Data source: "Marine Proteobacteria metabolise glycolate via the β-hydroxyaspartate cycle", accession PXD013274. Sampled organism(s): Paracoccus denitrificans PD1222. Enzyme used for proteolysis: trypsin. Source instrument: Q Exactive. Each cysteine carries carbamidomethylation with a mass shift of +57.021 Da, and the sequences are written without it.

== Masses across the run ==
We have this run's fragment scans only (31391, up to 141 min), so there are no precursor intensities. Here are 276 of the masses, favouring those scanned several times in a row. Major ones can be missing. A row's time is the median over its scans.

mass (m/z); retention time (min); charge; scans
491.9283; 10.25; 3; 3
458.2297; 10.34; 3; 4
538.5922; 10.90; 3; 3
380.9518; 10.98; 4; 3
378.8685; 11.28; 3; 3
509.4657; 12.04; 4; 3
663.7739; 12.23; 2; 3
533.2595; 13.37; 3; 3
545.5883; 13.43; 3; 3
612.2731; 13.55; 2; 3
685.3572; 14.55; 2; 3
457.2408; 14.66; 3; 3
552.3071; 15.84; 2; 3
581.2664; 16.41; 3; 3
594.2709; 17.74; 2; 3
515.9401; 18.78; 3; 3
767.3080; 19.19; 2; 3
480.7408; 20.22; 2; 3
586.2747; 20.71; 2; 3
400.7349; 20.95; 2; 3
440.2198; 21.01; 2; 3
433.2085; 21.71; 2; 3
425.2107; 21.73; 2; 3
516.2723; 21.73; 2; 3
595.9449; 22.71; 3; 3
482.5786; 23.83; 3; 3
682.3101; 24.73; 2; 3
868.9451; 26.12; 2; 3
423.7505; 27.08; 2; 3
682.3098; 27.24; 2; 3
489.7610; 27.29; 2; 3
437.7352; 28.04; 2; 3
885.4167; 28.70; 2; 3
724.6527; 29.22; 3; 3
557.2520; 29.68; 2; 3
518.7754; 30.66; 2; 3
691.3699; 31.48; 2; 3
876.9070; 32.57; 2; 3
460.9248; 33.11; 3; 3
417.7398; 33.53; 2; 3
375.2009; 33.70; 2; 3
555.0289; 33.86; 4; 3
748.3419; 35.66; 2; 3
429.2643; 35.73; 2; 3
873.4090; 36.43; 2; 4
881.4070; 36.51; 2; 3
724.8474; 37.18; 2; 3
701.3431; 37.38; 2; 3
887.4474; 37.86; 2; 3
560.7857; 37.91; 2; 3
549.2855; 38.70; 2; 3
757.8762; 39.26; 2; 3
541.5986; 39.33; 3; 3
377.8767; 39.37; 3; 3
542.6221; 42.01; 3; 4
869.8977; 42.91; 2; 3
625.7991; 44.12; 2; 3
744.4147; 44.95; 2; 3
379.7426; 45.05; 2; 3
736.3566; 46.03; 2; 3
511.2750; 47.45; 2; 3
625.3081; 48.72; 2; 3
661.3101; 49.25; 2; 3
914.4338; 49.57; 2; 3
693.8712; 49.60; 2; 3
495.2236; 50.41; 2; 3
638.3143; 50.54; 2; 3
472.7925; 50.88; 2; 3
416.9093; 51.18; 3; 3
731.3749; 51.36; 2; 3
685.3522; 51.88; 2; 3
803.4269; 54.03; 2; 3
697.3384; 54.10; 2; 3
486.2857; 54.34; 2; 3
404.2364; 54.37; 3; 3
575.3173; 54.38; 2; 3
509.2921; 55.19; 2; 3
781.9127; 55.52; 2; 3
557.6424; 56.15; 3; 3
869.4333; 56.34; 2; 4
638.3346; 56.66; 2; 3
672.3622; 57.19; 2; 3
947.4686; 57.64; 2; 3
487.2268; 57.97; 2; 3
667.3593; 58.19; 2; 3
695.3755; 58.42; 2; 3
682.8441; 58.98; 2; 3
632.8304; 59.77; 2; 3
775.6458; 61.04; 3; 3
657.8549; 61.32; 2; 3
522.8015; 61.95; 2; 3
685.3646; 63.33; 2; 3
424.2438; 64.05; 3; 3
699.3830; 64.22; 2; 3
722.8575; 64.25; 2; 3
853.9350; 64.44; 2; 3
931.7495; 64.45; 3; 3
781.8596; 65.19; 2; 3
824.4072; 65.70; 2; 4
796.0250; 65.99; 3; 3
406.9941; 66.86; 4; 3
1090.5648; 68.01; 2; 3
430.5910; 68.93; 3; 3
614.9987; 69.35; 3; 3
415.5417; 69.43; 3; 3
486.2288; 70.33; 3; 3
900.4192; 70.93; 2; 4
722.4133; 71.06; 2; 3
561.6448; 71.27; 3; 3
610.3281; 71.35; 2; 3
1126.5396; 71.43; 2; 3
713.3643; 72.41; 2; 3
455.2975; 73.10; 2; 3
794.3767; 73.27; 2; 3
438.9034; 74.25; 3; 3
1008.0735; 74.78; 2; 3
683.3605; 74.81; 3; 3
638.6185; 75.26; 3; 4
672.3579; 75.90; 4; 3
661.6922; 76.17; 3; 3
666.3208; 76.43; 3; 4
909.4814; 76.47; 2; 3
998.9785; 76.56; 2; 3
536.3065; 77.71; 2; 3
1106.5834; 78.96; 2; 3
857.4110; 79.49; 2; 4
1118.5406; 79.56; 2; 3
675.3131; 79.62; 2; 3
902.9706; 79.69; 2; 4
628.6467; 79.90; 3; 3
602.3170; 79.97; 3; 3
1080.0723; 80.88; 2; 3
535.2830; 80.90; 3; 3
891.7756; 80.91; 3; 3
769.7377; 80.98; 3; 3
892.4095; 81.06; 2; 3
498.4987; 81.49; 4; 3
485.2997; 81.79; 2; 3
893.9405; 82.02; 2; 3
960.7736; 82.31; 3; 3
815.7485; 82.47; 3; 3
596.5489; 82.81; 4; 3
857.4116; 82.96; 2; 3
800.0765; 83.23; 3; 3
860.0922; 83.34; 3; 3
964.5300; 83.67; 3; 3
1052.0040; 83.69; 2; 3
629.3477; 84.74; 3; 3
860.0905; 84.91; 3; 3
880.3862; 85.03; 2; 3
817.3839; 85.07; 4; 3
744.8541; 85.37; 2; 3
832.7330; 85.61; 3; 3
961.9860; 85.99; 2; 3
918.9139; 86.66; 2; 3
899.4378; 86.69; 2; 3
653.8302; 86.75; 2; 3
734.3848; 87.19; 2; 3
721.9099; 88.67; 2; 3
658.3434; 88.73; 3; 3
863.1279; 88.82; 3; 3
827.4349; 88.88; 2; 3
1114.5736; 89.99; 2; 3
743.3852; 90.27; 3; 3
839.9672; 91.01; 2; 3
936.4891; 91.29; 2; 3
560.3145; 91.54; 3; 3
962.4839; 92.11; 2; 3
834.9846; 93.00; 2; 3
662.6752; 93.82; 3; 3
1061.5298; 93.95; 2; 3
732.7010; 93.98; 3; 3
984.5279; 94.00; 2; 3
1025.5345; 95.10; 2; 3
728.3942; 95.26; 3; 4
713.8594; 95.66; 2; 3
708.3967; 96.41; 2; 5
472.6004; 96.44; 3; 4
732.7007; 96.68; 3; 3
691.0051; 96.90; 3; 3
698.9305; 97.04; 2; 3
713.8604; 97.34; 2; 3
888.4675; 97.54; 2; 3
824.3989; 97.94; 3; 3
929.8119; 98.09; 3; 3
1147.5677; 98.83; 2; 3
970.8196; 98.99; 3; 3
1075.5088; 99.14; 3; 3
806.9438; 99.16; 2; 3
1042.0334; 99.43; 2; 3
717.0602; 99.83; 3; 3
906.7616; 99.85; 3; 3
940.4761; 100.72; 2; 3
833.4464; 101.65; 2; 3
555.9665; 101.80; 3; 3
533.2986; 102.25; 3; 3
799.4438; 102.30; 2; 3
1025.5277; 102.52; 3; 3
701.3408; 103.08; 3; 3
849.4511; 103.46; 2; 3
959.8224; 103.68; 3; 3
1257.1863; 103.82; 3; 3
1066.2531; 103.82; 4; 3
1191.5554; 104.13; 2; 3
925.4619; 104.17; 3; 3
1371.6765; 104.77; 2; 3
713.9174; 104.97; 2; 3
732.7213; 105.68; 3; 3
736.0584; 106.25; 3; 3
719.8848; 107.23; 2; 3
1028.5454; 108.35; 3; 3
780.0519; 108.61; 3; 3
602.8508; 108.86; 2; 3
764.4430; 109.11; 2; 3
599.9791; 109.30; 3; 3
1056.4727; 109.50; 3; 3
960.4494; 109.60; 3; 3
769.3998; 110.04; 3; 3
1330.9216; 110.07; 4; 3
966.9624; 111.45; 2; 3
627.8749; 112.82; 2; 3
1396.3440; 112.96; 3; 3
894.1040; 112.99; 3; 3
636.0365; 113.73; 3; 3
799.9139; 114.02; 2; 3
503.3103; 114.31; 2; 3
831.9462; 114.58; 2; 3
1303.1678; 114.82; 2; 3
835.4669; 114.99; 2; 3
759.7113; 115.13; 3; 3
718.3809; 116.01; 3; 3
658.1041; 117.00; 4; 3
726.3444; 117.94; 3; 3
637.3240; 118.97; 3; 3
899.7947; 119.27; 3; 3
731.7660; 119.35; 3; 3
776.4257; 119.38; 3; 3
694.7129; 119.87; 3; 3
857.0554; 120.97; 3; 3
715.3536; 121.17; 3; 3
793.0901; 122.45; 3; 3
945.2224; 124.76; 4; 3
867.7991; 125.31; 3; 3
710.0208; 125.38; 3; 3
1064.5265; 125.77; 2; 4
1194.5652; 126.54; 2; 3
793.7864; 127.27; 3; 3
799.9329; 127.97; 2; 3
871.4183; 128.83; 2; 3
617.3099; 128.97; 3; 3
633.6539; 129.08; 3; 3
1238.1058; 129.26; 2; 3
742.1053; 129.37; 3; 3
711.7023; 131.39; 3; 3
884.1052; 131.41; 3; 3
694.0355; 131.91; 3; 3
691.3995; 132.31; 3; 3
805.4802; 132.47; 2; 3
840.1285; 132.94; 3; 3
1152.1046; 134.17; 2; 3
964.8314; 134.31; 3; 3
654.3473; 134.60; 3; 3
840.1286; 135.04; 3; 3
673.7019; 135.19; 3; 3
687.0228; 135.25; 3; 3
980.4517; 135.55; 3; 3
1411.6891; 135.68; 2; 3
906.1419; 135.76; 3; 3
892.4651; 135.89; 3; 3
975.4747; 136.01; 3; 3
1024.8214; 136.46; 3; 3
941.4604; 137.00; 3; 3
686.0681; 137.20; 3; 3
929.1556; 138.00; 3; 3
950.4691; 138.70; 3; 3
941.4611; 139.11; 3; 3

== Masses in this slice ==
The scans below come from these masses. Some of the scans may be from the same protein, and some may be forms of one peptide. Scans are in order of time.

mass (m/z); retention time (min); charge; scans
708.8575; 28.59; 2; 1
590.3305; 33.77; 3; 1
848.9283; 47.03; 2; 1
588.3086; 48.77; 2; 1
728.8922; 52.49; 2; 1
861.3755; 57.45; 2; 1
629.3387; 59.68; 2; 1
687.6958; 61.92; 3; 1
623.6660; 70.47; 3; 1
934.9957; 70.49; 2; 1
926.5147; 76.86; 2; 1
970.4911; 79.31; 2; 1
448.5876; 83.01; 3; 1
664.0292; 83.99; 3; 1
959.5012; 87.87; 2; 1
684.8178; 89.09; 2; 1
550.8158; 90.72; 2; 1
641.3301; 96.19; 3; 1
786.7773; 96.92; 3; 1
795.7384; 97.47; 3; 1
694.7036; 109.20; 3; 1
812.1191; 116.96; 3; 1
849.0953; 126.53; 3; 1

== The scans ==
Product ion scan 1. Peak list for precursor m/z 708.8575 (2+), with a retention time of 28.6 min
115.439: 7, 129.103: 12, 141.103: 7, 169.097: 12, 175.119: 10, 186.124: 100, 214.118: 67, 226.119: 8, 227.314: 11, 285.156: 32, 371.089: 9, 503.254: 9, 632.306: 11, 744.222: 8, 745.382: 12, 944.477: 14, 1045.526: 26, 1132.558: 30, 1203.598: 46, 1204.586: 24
Suggested sequence: NVASTAQLEQAER
Estimated confidence: 99%
Protein: Efflux transporter, RND family, MFP subunit (Pden_2654, A1B5E7)
Peak labels: a2 (186.124), b2 (214.118), y11 (1203.598), b3 (285.156), y10 (1132.558), y9 (1045.526), y8 (944.477), y6 (745.382), y1 (175.119), y4 (503.254)

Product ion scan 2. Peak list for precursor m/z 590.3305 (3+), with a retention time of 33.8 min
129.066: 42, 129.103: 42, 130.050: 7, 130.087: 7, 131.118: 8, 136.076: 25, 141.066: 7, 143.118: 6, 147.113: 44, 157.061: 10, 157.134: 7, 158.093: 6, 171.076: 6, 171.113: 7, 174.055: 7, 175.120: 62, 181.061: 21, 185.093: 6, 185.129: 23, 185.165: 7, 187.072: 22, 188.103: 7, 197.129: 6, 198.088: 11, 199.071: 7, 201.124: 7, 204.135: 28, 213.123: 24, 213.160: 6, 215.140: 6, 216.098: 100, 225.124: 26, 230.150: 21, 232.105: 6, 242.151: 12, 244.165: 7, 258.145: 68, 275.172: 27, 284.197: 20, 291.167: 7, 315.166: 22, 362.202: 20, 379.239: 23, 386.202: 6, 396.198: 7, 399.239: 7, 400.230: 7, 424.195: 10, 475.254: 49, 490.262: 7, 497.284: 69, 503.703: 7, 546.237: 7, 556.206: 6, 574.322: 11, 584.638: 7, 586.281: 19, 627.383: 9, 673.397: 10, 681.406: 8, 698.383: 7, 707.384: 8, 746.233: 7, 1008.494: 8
Suggested sequence: AGSAHAVLLANHGPVVAGK
Estimated confidence: 99%
Protein: 3-oxo-tetronate 4-phosphate decarboxylase (Pden_3382, A1B7G1)
Peak labels: b3 (216.098), y3-NH3 (258.145), y1 (147.113), y1-H2O (129.103), b2 (129.066), y2 (204.135), y3 (275.172), AVL internal (284.197), b3-H2O (198.088), b5 (424.195), y14++ (673.397), y7 (627.383), b8 (707.384), a5 (396.198), y1-NH3 (130.087), a3 (188.103), b15++ (698.383)

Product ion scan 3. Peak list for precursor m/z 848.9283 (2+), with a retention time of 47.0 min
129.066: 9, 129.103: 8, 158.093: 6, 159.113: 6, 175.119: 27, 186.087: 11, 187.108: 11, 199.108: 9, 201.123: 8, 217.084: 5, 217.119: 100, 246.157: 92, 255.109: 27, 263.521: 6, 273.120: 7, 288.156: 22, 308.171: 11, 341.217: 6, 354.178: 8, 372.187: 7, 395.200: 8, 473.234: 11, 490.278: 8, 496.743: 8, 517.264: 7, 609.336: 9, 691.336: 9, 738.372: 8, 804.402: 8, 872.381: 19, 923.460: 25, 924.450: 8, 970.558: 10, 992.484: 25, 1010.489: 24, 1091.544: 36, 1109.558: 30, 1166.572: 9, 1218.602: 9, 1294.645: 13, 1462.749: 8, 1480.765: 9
Suggested sequence: GIHSLTEGQSVGQSVTP
Estimated confidence: 99%
Protein: Efflux transporter, RND family, MFP subunit (Pden_2654, A1B5E7)
Peak labels: y2 (217.119), b11-H2O (1091.544), b11 (1109.558), GQS-H2O internal (255.109), b9 (923.460), b10-H2O (992.484), b10 (1010.489), SVT internal (288.156), b13 (1294.645), SV internal (187.108), GQ internal (186.087), b3 (308.171), b6 (609.336), b15 (1480.765), b12 (1166.572), y2-H2O (199.108), b14++ (691.336), b7 (738.372), b4 (395.200), SL internal (201.123), b15-H2O (1462.749), b5-H2O (490.278), b10-H2O++ (496.743), GQS internal (273.120), GQSV internal (372.187), GQ-CO internal (158.093), SV-CO internal (159.113)

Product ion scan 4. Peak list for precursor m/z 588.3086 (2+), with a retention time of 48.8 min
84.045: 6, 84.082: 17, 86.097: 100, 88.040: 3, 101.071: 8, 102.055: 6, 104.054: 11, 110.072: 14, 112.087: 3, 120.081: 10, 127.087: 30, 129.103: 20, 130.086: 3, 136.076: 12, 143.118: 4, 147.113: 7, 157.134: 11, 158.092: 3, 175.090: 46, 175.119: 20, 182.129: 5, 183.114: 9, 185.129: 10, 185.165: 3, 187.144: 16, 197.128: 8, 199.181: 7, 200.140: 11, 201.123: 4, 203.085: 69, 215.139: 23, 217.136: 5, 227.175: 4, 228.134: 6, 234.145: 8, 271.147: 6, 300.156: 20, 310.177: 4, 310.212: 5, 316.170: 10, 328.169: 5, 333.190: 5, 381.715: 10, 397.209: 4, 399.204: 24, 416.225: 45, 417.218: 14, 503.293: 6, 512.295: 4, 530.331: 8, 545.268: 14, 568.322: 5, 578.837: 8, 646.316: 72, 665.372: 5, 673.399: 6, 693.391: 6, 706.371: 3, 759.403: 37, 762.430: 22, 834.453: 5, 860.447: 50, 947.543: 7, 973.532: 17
Suggested sequence: AMLTITEPSGR
Estimated confidence: 99%
Protein: Oxidoreductase molybdopterin-binding domain-containing protein (Pden_4742, A1BBA9)
Peak labels: Imm-L/I (86.097), y6 (646.316), b2 (203.085), y8 (860.447), a2 (175.090), y4 (416.225), y7 (759.403), b4-H2O (399.204), LT internal (215.139), y1 (175.119), y9 (973.532), LT-CO internal (187.144), y5 (545.268), b4 (417.218), Imm-M (104.054), b3 (316.170), LT-H2O internal (197.128), Imm-E (102.055), Imm-E-H2O (84.045), b5-H2O (512.295), Imm-R-NH3 (112.087), y1-NH3 (158.092)

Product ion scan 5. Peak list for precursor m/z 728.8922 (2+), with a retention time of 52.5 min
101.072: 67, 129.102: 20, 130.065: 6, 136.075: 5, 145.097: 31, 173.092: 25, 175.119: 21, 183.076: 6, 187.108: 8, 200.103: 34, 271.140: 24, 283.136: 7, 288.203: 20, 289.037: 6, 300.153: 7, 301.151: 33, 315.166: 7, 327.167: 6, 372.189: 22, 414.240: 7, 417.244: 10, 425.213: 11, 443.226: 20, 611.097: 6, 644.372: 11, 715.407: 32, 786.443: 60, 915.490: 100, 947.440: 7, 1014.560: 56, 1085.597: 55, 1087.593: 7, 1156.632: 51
Suggested sequence: TAQAAVEAAQVELR
Estimated confidence: 99%
Protein: Efflux transporter, RND family, MFP subunit (Pden_2654, A1B5E7)
Peak labels: y8 (915.490), Imm-Q (101.072), y7 (786.443), y9 (1014.560), y10 (1085.597), y11 (1156.632), AQ internal (200.103), b3 (301.151), y6 (715.407), a2 (145.097), b2 (173.092), AQA internal (271.140), b4 (372.189), y1 (175.119), y2 (288.203), b5 (443.226), y5 (644.372), b5-H2O (425.213), y3 (417.244), AVE internal (300.153), b3-H2O (283.136)

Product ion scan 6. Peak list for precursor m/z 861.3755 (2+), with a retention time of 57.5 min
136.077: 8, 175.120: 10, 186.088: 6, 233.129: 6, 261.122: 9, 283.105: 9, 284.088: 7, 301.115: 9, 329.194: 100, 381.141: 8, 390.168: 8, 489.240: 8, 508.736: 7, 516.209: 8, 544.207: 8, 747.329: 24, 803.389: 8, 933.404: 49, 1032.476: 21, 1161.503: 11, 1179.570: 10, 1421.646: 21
Suggested sequence: QGDPYEVWSESDPGR
Estimated confidence: 99%
Protein: Efflux transporter, RND family, MFP subunit (Pden_2654, A1B5E7)
Peak labels: y3 (329.194), y8 (933.404), y7 (747.329), y9 (1032.476), y12 (1421.646), y1 (175.120), b3-H2O (283.105), PY internal (261.122), b3 (301.115), PYE internal (390.168), b4-NH3 (381.141), b5-NH3 (544.207), Imm-Y (136.077), b3-NH3 (284.088), PY-CO internal (233.129), b2 (186.088)

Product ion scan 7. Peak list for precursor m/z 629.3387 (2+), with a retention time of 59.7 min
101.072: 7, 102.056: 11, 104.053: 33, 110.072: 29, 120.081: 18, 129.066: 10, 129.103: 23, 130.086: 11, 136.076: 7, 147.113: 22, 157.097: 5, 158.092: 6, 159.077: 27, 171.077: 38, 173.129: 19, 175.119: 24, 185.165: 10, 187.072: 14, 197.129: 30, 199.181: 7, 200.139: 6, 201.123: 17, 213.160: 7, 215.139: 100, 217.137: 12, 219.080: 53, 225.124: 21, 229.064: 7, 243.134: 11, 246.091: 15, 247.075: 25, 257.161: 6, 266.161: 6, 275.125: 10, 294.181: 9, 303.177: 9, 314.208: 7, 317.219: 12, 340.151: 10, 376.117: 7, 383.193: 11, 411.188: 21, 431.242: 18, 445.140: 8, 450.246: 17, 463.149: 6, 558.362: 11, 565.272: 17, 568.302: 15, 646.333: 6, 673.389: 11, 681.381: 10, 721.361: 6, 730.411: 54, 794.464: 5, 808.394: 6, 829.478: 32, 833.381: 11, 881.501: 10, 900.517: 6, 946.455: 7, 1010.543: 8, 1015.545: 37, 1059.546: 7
Suggested sequence: ELDAVGADLARK
Estimated confidence: 90%
Protein: MobA/VirD2-like nuclease domain-containing protein (Pden_3187, A1B6X4)
Peak labels: a2 (215.139), y7 (730.411), y10 (1015.545), y8 (829.478), y1-H2O (129.103), y1 (147.113), b2-H2O (225.124), b4-H2O (411.188), b2 (243.134), y1-NH3 (130.086), y6 (673.389), a1 (102.056), b3-H2O (340.151), y9 (900.517)

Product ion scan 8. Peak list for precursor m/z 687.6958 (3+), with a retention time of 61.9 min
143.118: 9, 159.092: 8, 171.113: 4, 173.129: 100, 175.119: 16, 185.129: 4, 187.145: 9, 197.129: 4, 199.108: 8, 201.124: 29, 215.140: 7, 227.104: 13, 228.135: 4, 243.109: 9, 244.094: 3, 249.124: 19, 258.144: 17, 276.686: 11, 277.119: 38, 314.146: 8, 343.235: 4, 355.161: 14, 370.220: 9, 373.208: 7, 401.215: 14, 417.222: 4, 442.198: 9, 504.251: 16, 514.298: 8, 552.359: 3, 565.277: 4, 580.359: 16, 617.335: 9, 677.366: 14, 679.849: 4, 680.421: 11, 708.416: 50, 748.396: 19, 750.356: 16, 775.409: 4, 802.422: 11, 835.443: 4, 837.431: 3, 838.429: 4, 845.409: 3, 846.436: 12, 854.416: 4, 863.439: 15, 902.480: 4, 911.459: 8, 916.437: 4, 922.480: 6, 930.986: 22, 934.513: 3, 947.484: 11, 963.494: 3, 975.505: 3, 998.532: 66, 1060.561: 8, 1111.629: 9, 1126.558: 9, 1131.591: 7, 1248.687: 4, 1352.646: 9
Suggested sequence: TVGLQDQAHLPVNALSGGQR
Estimated confidence: 90%
Protein: ABC transporter related protein (Pden_3013, A1B6F2)
Peak labels: a2 (173.129), y10 (998.532), b2 (201.124), y18++ (930.986), b3 (258.144), y1 (175.119), y5 (504.251), y8 (802.422), GGQ internal (243.109), y6 (617.335), GL-CO internal (143.118), y11 (1111.629), y18-NH3++ (922.480), y17++ (902.480), y12 (1248.687), y4 (417.222), AL internal (185.129), GL internal (171.113), PV internal (197.129), QD internal (244.094), y16-NH3++ (837.431)
Probable co-eluting peptide: VRNPLQPEQSYAYLPER [z=3] - b3 (370.220), y3 (401.215), y4 (514.298), b5 (580.359), y5 (677.366), b6 (708.416), y6 (748.396), y7 (911.459), b8 (934.513), y9 (1126.558), y11 (1352.646)

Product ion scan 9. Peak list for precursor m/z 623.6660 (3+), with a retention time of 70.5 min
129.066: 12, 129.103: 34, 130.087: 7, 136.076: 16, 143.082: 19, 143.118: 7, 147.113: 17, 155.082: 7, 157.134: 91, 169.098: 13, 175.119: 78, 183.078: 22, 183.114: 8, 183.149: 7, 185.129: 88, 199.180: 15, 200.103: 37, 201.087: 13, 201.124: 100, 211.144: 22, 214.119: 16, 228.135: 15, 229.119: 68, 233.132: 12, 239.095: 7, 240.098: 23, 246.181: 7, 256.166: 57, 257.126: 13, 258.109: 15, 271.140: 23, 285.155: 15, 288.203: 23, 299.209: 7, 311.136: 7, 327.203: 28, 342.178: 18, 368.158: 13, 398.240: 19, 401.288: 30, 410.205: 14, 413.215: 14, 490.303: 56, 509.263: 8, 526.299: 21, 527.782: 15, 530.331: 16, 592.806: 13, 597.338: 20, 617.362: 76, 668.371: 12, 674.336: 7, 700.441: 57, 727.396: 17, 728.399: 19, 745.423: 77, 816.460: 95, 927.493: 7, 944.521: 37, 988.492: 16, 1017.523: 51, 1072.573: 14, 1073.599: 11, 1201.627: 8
Suggested sequence: ALAAAQAAEQQAQSELIR
Estimated confidence: 99%
Protein: Efflux transporter, RND family, MFP subunit (Pden_2654, A1B5E7)
Peak labels: y7 (816.460), a2 (157.134), b2 (185.129), y1 (175.119), y6 (745.423), y5 (617.362), b3 (256.166), y8 (944.521), AQ internal (200.103), y3 (401.288), b4 (327.203), y2 (288.203), EQ-H2O internal (240.098), AAQ internal (271.140), AE-H2O internal (183.078), b6 (526.299), b7 (597.338), y6-NH3 (728.399), b5 (398.240), AA internal (143.082), AAAQ internal (342.178), y4 (530.331), AAA internal (214.119), EQ internal (258.109), y9-H2O++ (527.782), y9 (1072.573), AE internal (201.087), QQ internal (257.126), y10-NH3++ (592.806), b8 (668.371), y10 (1201.627), a4 (299.209), y8-NH3 (927.493)

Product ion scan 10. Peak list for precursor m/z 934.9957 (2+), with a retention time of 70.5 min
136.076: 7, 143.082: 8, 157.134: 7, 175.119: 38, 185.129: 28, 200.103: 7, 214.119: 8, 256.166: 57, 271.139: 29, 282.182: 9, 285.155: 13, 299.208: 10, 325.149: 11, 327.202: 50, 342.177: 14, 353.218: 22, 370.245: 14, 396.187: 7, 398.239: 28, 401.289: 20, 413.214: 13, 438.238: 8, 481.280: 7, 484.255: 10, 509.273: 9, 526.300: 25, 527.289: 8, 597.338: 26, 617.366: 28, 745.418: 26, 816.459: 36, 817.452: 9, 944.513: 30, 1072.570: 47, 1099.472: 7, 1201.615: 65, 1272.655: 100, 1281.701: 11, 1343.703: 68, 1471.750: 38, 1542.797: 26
Same neutral mass as scan 9, at another charge and at about the same time. Shared peaks include that scan's y1, y3, y5, y6, y7, y8, y9 and y10.
Suggested sequence: ALAAAQAAEQQAQSELIR
Estimated confidence: 99%
Protein: Efflux transporter, RND family, MFP subunit (Pden_2654, A1B5E7)
Peak labels: y11 (1272.655), y12 (1343.703), y10 (1201.615), b3 (256.166), b4 (327.202), y9 (1072.570), y13 (1471.750), y1 (175.119), y7 (816.459), y8 (944.513), AAQ internal (271.139), b5 (398.239), y5 (617.366), b2 (185.129), y6 (745.418), y14 (1542.797), b7 (597.338), b6 (526.300), y3 (401.289), AAAQ internal (342.177), a5 (370.245), a4 (299.208), b6-NH3 (509.273), AA internal (143.082), AAA internal (214.119), AQ internal (200.103), a2 (157.134)

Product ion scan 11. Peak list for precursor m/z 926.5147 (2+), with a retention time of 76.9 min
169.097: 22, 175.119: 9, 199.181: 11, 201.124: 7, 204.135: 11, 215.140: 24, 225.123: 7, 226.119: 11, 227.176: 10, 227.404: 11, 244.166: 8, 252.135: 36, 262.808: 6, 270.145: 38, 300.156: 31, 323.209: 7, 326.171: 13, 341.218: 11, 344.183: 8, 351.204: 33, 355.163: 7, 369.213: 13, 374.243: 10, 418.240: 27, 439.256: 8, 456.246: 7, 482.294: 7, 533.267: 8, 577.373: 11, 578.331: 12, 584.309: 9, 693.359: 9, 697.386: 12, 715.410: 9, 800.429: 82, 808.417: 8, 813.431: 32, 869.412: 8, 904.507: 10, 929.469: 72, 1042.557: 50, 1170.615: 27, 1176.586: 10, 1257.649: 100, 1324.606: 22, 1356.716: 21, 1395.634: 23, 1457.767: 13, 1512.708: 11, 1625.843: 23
Suggested sequence: ILPATVSQIEPVADAATR
Estimated confidence: 99%
Protein: Efflux transporter, RND family, MFP subunit (Pden_2654, A1B5E7)
Peak labels: y12 (1257.649), y8 (800.429), y9 (929.469), y10 (1042.557), PAT internal (270.145), PAT-H2O internal (252.135), y16++ (813.431), y4 (418.240), y11 (1170.615), y16 (1625.843), PA internal (169.097), y13 (1356.716), EPV internal (326.171), PATV internal (369.213), y14 (1457.767), a2 (199.181), b6-H2O (577.373), b2 (227.176), y1 (175.119), PATVSQ internal (584.309), y5 (533.267), IEPV internal (439.256), PATVS internal (456.246), TV internal (201.124)

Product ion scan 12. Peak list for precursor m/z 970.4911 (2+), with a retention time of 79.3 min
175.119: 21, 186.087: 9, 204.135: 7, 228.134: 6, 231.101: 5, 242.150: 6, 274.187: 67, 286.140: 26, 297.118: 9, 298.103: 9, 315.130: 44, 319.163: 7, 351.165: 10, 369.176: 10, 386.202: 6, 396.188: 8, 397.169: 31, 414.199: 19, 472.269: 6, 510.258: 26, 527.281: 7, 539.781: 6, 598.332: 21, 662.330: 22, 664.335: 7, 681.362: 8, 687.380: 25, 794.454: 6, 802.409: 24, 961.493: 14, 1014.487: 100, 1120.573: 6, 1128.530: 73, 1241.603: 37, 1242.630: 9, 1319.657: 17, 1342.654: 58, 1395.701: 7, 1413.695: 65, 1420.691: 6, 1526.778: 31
Suggested sequence: QGEVLATLNPDDLQGDVR
Estimated confidence: 99%
Protein: Efflux transporter, RND family, MFP subunit (Pden_2654, A1B5E7)
Peak labels: y9 (1014.487), y10 (1128.530), y2 (274.187), y13 (1413.695), y12 (1342.654), b3 (315.130), y11 (1241.603), y14 (1526.778), b4-NH3 (397.169), GEV internal (286.140), b5-NH3 (510.258), y6 (687.380), y7 (802.409), y1 (175.119), b4 (414.199), p-H2O++ (961.493), b2 (186.087), b3-H2O (297.118), b3-NH3 (298.103), b4-H2O (396.188), b7-H2O (681.362), y13-H2O (1395.701), b5 (527.281), LN internal (228.134), b11-H2O (1120.573), a4 (386.202), LQ internal (242.150)

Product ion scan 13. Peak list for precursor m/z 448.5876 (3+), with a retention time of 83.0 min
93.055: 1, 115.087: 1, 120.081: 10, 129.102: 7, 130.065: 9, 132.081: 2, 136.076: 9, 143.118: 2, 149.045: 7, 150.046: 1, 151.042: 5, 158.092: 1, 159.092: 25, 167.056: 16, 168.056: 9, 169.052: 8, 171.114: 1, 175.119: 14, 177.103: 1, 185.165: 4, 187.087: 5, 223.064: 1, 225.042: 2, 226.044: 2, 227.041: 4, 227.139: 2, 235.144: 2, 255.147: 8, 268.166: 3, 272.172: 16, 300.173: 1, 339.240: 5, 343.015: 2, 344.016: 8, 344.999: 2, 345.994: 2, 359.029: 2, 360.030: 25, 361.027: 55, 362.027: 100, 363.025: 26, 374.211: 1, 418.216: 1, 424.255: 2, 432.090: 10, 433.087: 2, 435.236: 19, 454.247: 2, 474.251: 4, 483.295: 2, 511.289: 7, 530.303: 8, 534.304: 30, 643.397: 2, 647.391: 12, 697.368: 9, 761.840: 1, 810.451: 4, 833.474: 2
Suggested sequence: DKGPLWLVYPR
Estimated confidence: 99%
Protein: Oxidoreductase molybdopterin-binding domain-containing protein (Pden_4742, A1BBA9)
Peak labels: y4 (534.304), Imm-W (159.092), y3 (435.236), y2 (272.172), y1 (175.119), y5 (647.391), Imm-Y (136.076), b6 (697.368), y2-NH3 (255.147), b5 (511.289), b7 (810.451), GPL internal (268.166), a5 (483.295), y6 (833.474), GPLW internal (454.247), y1-NH3 (158.092)

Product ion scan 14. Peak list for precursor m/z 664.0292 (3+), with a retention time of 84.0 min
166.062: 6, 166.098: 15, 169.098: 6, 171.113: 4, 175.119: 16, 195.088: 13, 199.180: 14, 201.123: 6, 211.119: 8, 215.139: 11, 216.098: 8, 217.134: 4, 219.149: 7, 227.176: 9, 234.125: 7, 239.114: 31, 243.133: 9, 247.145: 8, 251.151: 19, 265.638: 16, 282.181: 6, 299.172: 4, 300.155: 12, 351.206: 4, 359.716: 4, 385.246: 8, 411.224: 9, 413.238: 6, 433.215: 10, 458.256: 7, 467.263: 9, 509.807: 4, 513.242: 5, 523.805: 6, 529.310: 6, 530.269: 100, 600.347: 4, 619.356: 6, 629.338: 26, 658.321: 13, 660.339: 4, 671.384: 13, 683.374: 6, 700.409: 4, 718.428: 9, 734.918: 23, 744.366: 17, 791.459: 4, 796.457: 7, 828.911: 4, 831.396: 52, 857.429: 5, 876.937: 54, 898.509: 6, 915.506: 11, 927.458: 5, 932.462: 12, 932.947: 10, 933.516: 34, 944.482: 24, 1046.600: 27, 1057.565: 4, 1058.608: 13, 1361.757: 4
Suggested sequence: IHPGITVSQIISDVPGSGGR
Estimated confidence: 99%
Protein: Transcriptional regulator, LysR family (Pden_1190, A1B1A1)
Peak labels: y6 (530.269), y9 (831.396), b9 (933.516), b10 (1046.600), y7 (629.338), y10 (944.482), b2 (251.151), y8 (744.366), y6++ (265.638), y1 (175.119), II-CO internal (199.180), b9-H2O (915.506), IT internal (215.139), y5 (433.215), b7 (718.428), b9++ (467.263), II internal (227.176), SQ internal (216.098), b9-H2O++ (458.256), b6 (619.356), b10++ (523.805), TV internal (201.123), y10-NH3 (927.458), y6-NH3 (513.242), GI internal (171.113), b7++ (359.716), y11 (1057.565), b13 (1361.757), b7-H2O (700.409)

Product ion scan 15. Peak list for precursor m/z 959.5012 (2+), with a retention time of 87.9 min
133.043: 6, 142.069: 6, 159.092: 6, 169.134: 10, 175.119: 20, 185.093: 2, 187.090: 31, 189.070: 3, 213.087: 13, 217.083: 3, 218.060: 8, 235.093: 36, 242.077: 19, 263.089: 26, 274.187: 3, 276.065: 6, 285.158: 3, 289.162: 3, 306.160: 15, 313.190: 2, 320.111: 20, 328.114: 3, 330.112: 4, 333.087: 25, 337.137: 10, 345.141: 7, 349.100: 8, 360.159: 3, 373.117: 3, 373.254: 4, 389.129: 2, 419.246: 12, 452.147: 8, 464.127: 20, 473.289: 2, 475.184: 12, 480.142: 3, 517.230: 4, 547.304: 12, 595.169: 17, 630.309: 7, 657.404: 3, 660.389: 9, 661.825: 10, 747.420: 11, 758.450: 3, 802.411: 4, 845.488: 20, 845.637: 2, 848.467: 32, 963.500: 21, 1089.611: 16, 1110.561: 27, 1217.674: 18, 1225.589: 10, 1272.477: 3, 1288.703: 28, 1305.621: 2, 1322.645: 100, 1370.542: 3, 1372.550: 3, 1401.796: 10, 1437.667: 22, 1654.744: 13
Suggested sequence: ATSEQIAQMISTNAVVVR
Estimated confidence: 90%
Protein: Transcriptional regulator, BadM/Rrf2 family (Pden_1422, A1B1X9)
Peak labels: y12 (1288.703), y8 (845.488), y1 (175.119), y11 (1217.674), y10 (1089.611), y13 (1401.796), b6 (630.309), y3 (373.254), b5 (517.230), y6 (657.404), y7 (758.450), y2 (274.187)

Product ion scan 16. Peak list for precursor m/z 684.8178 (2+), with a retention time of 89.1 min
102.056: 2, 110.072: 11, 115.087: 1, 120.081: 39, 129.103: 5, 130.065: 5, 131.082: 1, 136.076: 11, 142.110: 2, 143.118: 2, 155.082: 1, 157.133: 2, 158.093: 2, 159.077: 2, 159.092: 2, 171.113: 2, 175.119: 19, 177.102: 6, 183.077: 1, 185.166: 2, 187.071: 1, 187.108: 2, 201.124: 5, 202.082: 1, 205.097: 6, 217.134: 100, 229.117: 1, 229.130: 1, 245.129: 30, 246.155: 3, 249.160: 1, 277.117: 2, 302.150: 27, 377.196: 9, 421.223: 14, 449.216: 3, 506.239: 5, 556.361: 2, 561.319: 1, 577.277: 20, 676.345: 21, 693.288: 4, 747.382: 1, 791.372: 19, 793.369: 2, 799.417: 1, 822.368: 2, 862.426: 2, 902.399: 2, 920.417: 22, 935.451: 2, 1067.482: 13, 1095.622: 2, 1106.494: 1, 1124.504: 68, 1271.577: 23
Suggested sequence: PFGFEDVAEMAR
Estimated confidence: 90%
Peak labels: a2 (217.134), y10 (1124.504), Imm-F (120.081), b2 (245.129), b3 (302.150), y11 (1271.577), y8 (920.417), y6 (676.345), y5 (577.277), y7 (791.372), y1 (175.119), a4 (421.223), y9 (1067.482), y3 (377.196), FG internal (205.097), FG-CO internal (177.102), y4 (506.239), b6 (693.288), y2 (246.155), b4 (449.216), VA-CO internal (143.118), y8-H2O (902.399), FE internal (277.117), VA internal (171.113), y1-NH3 (158.093), Imm-E (102.056), y10-H2O (1106.494), y2-NH3 (229.130)

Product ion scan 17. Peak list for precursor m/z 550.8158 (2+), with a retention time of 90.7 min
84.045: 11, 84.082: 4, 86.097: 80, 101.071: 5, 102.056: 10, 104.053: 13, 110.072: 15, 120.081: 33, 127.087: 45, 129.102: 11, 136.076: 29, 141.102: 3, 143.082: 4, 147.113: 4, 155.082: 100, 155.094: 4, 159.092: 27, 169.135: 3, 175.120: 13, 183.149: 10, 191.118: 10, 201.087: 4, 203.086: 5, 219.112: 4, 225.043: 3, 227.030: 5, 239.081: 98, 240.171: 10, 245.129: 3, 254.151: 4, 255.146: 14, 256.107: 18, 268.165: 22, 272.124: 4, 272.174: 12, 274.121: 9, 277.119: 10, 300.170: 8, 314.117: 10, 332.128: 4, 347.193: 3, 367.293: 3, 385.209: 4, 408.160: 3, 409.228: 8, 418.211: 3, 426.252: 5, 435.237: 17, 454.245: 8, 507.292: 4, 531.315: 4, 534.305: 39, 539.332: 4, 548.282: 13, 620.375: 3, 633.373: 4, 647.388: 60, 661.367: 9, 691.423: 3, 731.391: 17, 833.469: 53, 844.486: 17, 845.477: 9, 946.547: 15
Compared with scan 13, this peptide measures about 243.12 Da lighter. Recurring here: scan 13's y1, y2, y3, y4, y5 and y6. Shifted by that mass: scan 13's b5 to 268.165 (b3 here), b6 to 454.245 (b4 here).
Suggested sequence: GPLWLVYPR
Estimated confidence: 99%
Protein: Oxidoreductase molybdopterin-binding domain-containing protein (Pden_4742, A1BBA9)
Peak labels: b2 (155.082), Imm-L/I (86.097), y5 (647.388), y6 (833.469), a2 (127.087), y4 (534.305), Imm-Y (136.076), Imm-W (159.092), b3 (268.165), y3 (435.237), y7 (946.547), y2-NH3 (255.146), y1 (175.120), y2 (272.174), a3 (240.171), b4 (454.245), LW internal (300.170), a4 (426.252), y3-NH3 (418.211)

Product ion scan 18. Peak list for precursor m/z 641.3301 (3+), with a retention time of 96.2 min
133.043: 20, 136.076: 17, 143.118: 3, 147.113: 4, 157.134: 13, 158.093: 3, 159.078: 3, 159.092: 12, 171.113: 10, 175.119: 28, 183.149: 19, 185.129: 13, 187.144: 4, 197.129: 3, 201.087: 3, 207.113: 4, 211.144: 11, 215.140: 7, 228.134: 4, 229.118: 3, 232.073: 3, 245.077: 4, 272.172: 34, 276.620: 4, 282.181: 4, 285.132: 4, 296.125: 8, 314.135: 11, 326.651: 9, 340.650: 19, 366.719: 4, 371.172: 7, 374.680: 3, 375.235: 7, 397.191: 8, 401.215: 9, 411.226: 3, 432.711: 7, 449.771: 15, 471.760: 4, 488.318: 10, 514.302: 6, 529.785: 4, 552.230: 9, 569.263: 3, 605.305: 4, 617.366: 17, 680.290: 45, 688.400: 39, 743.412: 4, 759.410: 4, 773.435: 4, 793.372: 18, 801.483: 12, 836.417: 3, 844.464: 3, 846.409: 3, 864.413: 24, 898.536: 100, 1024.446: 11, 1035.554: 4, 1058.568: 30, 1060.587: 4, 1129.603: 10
Suggested sequence: GHGGGWQLACPLAEISLR
Estimated confidence: 99%
Protein: Transcriptional regulator, BadM/Rrf2 family (Pden_1422, A1B1X9)
Peak labels: y8 (898.536), b7 (680.290), y6 (688.400), y9 (1058.568), y1 (175.119), b9 (864.413), Imm-C(cam) (133.043), b7++ (340.650), PL-CO internal (183.149), b8 (793.372), y5 (617.366), y8++ (449.771), LA internal (185.129), LA-CO internal (157.134), Imm-W (159.092), y7 (801.483), b10 (1024.446), PL internal (211.144), y10 (1129.603), y4 (488.318), b6 (552.230), b8++ (397.191), y3 (375.235), CPL internal (371.172), b9++ (432.711), y9++ (529.785), PLA internal (282.181), b6++ (276.620), y1-NH3 (158.093), PLAE internal (411.226), AE internal (201.087), b9-H2O (846.409), AC internal (232.073), a9 (836.417)

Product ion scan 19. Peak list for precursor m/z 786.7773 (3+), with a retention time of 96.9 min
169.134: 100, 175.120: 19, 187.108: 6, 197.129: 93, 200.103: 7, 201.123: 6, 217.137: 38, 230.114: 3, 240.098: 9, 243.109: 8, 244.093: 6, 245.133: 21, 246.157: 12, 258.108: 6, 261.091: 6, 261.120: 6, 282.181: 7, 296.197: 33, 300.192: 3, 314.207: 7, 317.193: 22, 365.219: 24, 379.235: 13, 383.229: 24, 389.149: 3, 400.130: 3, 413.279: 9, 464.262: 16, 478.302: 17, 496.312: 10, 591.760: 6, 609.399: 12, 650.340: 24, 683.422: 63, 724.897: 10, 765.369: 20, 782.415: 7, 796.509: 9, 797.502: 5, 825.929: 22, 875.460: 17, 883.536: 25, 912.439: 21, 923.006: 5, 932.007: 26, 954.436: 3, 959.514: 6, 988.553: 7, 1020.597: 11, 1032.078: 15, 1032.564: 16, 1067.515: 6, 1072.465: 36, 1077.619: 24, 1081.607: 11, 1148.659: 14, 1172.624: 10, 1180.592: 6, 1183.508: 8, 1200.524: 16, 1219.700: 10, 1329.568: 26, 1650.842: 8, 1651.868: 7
Suggested sequence: PVVSILVSDTQAAGHSIPGVIAAR
Estimated confidence: 99%
Protein: Efflux transporter, RND family, MFP subunit (Pden_2654, A1B5E7)
Peak labels: a2 (169.134), b2 (197.129), y7 (683.422), b3 (296.197), y19++ (932.007), y9 (883.536), b4 (383.229), y11 (1077.619), b4-H2O (365.219), y3 (317.193), y17++ (825.929), y1 (175.120), b5-H2O (478.302), y18++ (875.460), y21++ (1032.078), y12 (1148.659), b6 (609.399), y2 (246.157), y10 (1020.597), y22++ (1081.607), b5 (496.312), y15++ (724.897), y13 (1219.700), VSIL internal (413.279), y8 (796.509), y17 (1650.842), QA internal (200.103), y20++ (988.553), y16++ (782.415), VSI-H2O internal (282.181), SIL internal (314.207), SI internal (201.123), VS internal (187.108), y19-H2O++ (923.006), VSI internal (300.192), TQ internal (230.114)

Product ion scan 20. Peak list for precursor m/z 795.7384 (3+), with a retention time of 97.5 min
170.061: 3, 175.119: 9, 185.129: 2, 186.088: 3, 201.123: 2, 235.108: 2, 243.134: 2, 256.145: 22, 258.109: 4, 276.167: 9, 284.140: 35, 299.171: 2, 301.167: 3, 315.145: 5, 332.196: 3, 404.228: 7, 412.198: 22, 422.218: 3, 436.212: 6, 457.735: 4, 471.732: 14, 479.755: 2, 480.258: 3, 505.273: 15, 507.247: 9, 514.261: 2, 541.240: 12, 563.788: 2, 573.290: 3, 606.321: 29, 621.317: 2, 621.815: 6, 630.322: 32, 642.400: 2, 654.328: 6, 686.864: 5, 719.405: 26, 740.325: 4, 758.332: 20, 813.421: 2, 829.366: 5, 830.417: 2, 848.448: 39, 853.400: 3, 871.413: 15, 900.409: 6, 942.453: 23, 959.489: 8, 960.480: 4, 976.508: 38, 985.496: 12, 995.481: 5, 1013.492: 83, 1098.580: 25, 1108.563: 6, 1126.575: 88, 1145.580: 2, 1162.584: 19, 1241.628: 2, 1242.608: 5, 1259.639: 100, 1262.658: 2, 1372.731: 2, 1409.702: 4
Suggested sequence: ELRDEDIAALPWQELTTQTR
Estimated confidence: 99%
Protein: Oxidoreductase molybdopterin-binding domain-containing protein (Pden_4742, A1BBA9)
Peak labels: y10 (1259.639), b10 (1126.575), b9 (1013.492), y7 (848.448), y8 (976.508), PW internal (284.140), y10++ (630.322), y5 (606.321), y6 (719.405), a10 (1098.580), b8 (942.453), PWQ internal (412.198), PW-CO internal (256.145), b6 (758.332), y9 (1162.584), y4 (505.273), b7 (871.413), b8++ (471.732), a9 (985.496), PWQE internal (541.240), y2 (276.167), b9++ (507.247), y1 (175.119), y8-NH3 (959.489), y3 (404.228), b10-H2O (1108.563), b7++ (436.212), y10-NH3++ (621.815), PWQEL internal (654.328), b9-H2O (995.481), y10-NH3 (1242.608), WQ internal (315.145), y11++ (686.864), b6-H2O (740.325), b12 (1409.702), QE internal (258.109), b7-H2O (853.400), y10-H2O (1241.628), y8-H2O++ (479.755), b10++ (563.788), b2 (243.134), b4 (514.261), IA internal (185.129), y11 (1372.731), y10-H2O++ (621.317)

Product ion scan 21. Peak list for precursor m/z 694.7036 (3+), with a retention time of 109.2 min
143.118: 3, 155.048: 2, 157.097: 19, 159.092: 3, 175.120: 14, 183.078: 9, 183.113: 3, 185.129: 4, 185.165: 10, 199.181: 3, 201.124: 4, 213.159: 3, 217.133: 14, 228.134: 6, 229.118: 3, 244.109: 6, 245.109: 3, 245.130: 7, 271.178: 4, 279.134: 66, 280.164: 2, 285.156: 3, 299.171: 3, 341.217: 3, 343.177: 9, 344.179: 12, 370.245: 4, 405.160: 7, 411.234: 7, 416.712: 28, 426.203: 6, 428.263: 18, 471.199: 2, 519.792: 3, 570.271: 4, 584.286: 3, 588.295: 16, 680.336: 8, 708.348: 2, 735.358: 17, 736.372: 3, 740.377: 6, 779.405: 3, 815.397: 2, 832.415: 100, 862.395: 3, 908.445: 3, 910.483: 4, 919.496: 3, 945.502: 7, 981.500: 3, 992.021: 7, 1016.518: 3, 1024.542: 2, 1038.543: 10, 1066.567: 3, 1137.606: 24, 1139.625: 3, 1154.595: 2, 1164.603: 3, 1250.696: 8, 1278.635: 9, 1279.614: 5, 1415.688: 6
Suggested sequence: VGAGLGIVHDFAIPFCPGVR
Estimated confidence: 99%
Protein: Transcriptional regulator, LysR family (Pden_4478, A1BAJ8)
Peak labels: y7 (832.415), y7++ (416.712), b12 (1137.606), b2 (157.097), y4 (428.263), y6 (735.358), y5 (588.295), y1 (175.120), PF-CO internal (217.133), IV-CO internal (185.165), y11 (1278.635), b13 (1250.696), PFC internal (405.160), y4-NH3 (411.234), y8 (945.502), PF internal (245.130), y19++ (992.021), y12 (1415.688), b3 (228.134), AI internal (185.129), b4 (285.156), GAGL internal (299.171), GLGI internal (341.217), IV internal (213.159), b11 (1066.567), b10 (919.496), y7-NH3 (815.397), HDFA internal (471.199), y12++ (708.348)

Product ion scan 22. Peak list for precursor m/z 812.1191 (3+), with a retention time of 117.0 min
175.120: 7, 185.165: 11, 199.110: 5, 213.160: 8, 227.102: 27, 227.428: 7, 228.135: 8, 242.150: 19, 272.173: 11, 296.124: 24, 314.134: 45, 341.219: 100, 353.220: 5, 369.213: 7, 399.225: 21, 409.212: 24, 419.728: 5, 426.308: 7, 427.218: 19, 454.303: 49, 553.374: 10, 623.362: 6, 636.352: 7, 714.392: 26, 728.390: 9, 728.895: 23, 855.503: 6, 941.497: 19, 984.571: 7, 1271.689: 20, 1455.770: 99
Suggested sequence: LVQLVPESIPSPAGFYLTIHPR
Estimated confidence: 90%
Protein: Transcriptional regulator, LysR family (Pden_1190, A1B1A1)
Peak labels: b3 (341.219), y13 (1455.770), b4 (454.303), PES internal (314.134), PE internal (227.102), PES-H2O internal (296.124), y11 (1271.689), y17++ (941.497), QL internal (242.150), PESI internal (427.218), y2 (272.173), a2 (185.165), b5 (553.374), y13++ (728.390), VQ internal (228.135), b2 (213.160), y1 (175.120), a4 (426.308), y11++ (636.352), y5 (623.362), PE-CO internal (199.110)

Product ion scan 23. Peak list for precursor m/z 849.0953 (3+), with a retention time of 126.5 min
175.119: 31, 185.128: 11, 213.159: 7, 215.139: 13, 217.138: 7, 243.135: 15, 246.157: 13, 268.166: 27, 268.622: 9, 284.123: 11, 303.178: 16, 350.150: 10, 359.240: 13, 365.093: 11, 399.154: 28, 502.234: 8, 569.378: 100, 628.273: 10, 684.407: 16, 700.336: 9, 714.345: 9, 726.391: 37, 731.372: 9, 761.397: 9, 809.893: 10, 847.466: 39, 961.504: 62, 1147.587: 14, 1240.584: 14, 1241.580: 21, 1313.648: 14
Suggested sequence: ALNDFGIVVPADDAWNYDPILAR
Estimated confidence: 90%
Protein: Oxidoreductase molybdopterin-binding domain-containing protein (Pden_4742, A1BBA9)
Peak labels: y5 (569.378), y8 (961.504), y7 (847.466), y1 (175.119), PADD internal (399.154), VPA internal (268.166), y6 (684.407), y9 (1147.587), y2 (246.157), y3 (359.240), b2 (185.128), PAD internal (284.123), b7 (731.372), b7-NH3 (714.345), IV internal (213.159)

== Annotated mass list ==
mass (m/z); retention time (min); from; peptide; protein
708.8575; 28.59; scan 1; NVASTAQLEQAER; Efflux transporter, RND family, MFP subunit (A1B5E7)
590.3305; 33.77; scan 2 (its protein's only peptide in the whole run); AGSAHAVLLANHGPVVAGK; 3-oxo-tetronate 4-phosphate decarboxylase (A1B7G1) (rests on one peptide)
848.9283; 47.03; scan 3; GIHSLTEGQSVGQSVTP; Efflux transporter, RND family, MFP subunit (A1B5E7)
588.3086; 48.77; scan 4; AMLTITEPSGR; Oxidoreductase molybdopterin-binding domain-containing protein (A1BBA9)
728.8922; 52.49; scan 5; TAQAAVEAAQVELR; Efflux transporter, RND family, MFP subunit (A1B5E7)
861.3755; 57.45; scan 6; QGDPYEVWSESDPGR; Efflux transporter, RND family, MFP subunit (A1B5E7)
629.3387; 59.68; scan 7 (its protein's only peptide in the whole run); ELDAVGADLARK; MobA/VirD2-like nuclease domain-containing protein (A1B6X4) (rests on one peptide)
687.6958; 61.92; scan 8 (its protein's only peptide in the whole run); TVGLQDQAHLPVNALSGGQR; ABC transporter related protein (A1B6F2) (rests on one peptide)
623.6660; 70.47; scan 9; ALAAAQAAEQQAQSELIR; Efflux transporter, RND family, MFP subunit (A1B5E7)
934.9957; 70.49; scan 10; ALAAAQAAEQQAQSELIR; Efflux transporter, RND family, MFP subunit (A1B5E7)
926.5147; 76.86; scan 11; ILPATVSQIEPVADAATR; Efflux transporter, RND family, MFP subunit (A1B5E7)
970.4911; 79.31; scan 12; QGEVLATLNPDDLQGDVR; Efflux transporter, RND family, MFP subunit (A1B5E7)
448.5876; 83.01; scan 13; DKGPLWLVYPR; Oxidoreductase molybdopterin-binding domain-containing protein (A1BBA9)
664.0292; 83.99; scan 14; IHPGITVSQIISDVPGSGGR; Transcriptional regulator, LysR family (A1B1A1)
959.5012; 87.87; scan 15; ATSEQIAQMISTNAVVVR; Transcriptional regulator, BadM/Rrf2 family (A1B1X9)
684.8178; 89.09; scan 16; PFGFEDVAEMAR; -
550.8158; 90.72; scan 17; GPLWLVYPR; Oxidoreductase molybdopterin-binding domain-containing protein (A1BBA9)
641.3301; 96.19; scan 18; GHGGGWQLACPLAEISLR; Transcriptional regulator, BadM/Rrf2 family (A1B1X9)
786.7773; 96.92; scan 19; PVVSILVSDTQAAGHSIPGVIAAR; Efflux transporter, RND family, MFP subunit (A1B5E7)
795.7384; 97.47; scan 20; ELRDEDIAALPWQELTTQTR; Oxidoreductase molybdopterin-binding domain-containing protein (A1BBA9)
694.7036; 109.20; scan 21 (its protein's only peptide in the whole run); VGAGLGIVHDFAIPFCPGVR; Transcriptional regulator, LysR family (A1BAJ8) (rests on one peptide)
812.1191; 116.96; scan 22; LVQLVPESIPSPAGFYLTIHPR; Transcriptional regulator, LysR family (A1B1A1)
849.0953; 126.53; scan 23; ALNDFGIVVPADDAWNYDPILAR; Oxidoreductase molybdopterin-binding domain-containing protein (A1BBA9)

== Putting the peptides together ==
- Scans 1, 3, 5, 6, 9, 10, 11, 12 and 19: 8 peptides of Efflux transporter, RND family, MFP subunit (Pden_2654, A1B5E7). These scans cover residues 40-63, 89-120, 136-166, 226-258 and 350-366 of its 366 residues.
- Scans 4, 13, 17, 20 and 23: 5 peptides of Oxidoreductase molybdopterin-binding domain-containing protein (Pden_4742, A1BBA9). These scans cover residues 35-45, 48-67, 103-125 and 136-146 of its 171 residues.
- Scans 14 and 22: 2 peptides of Transcriptional regulator, LysR family (Pden_1190, A1B1A1). These scans cover residues 121-140 and 255-276 of its 291 residues.
- Scans 15 and 18: 2 peptides of Transcriptional regulator, BadM/Rrf2 family (Pden_1422, A1B1X9). These scans cover residues 24-41 and 58-75 of its 156 residues.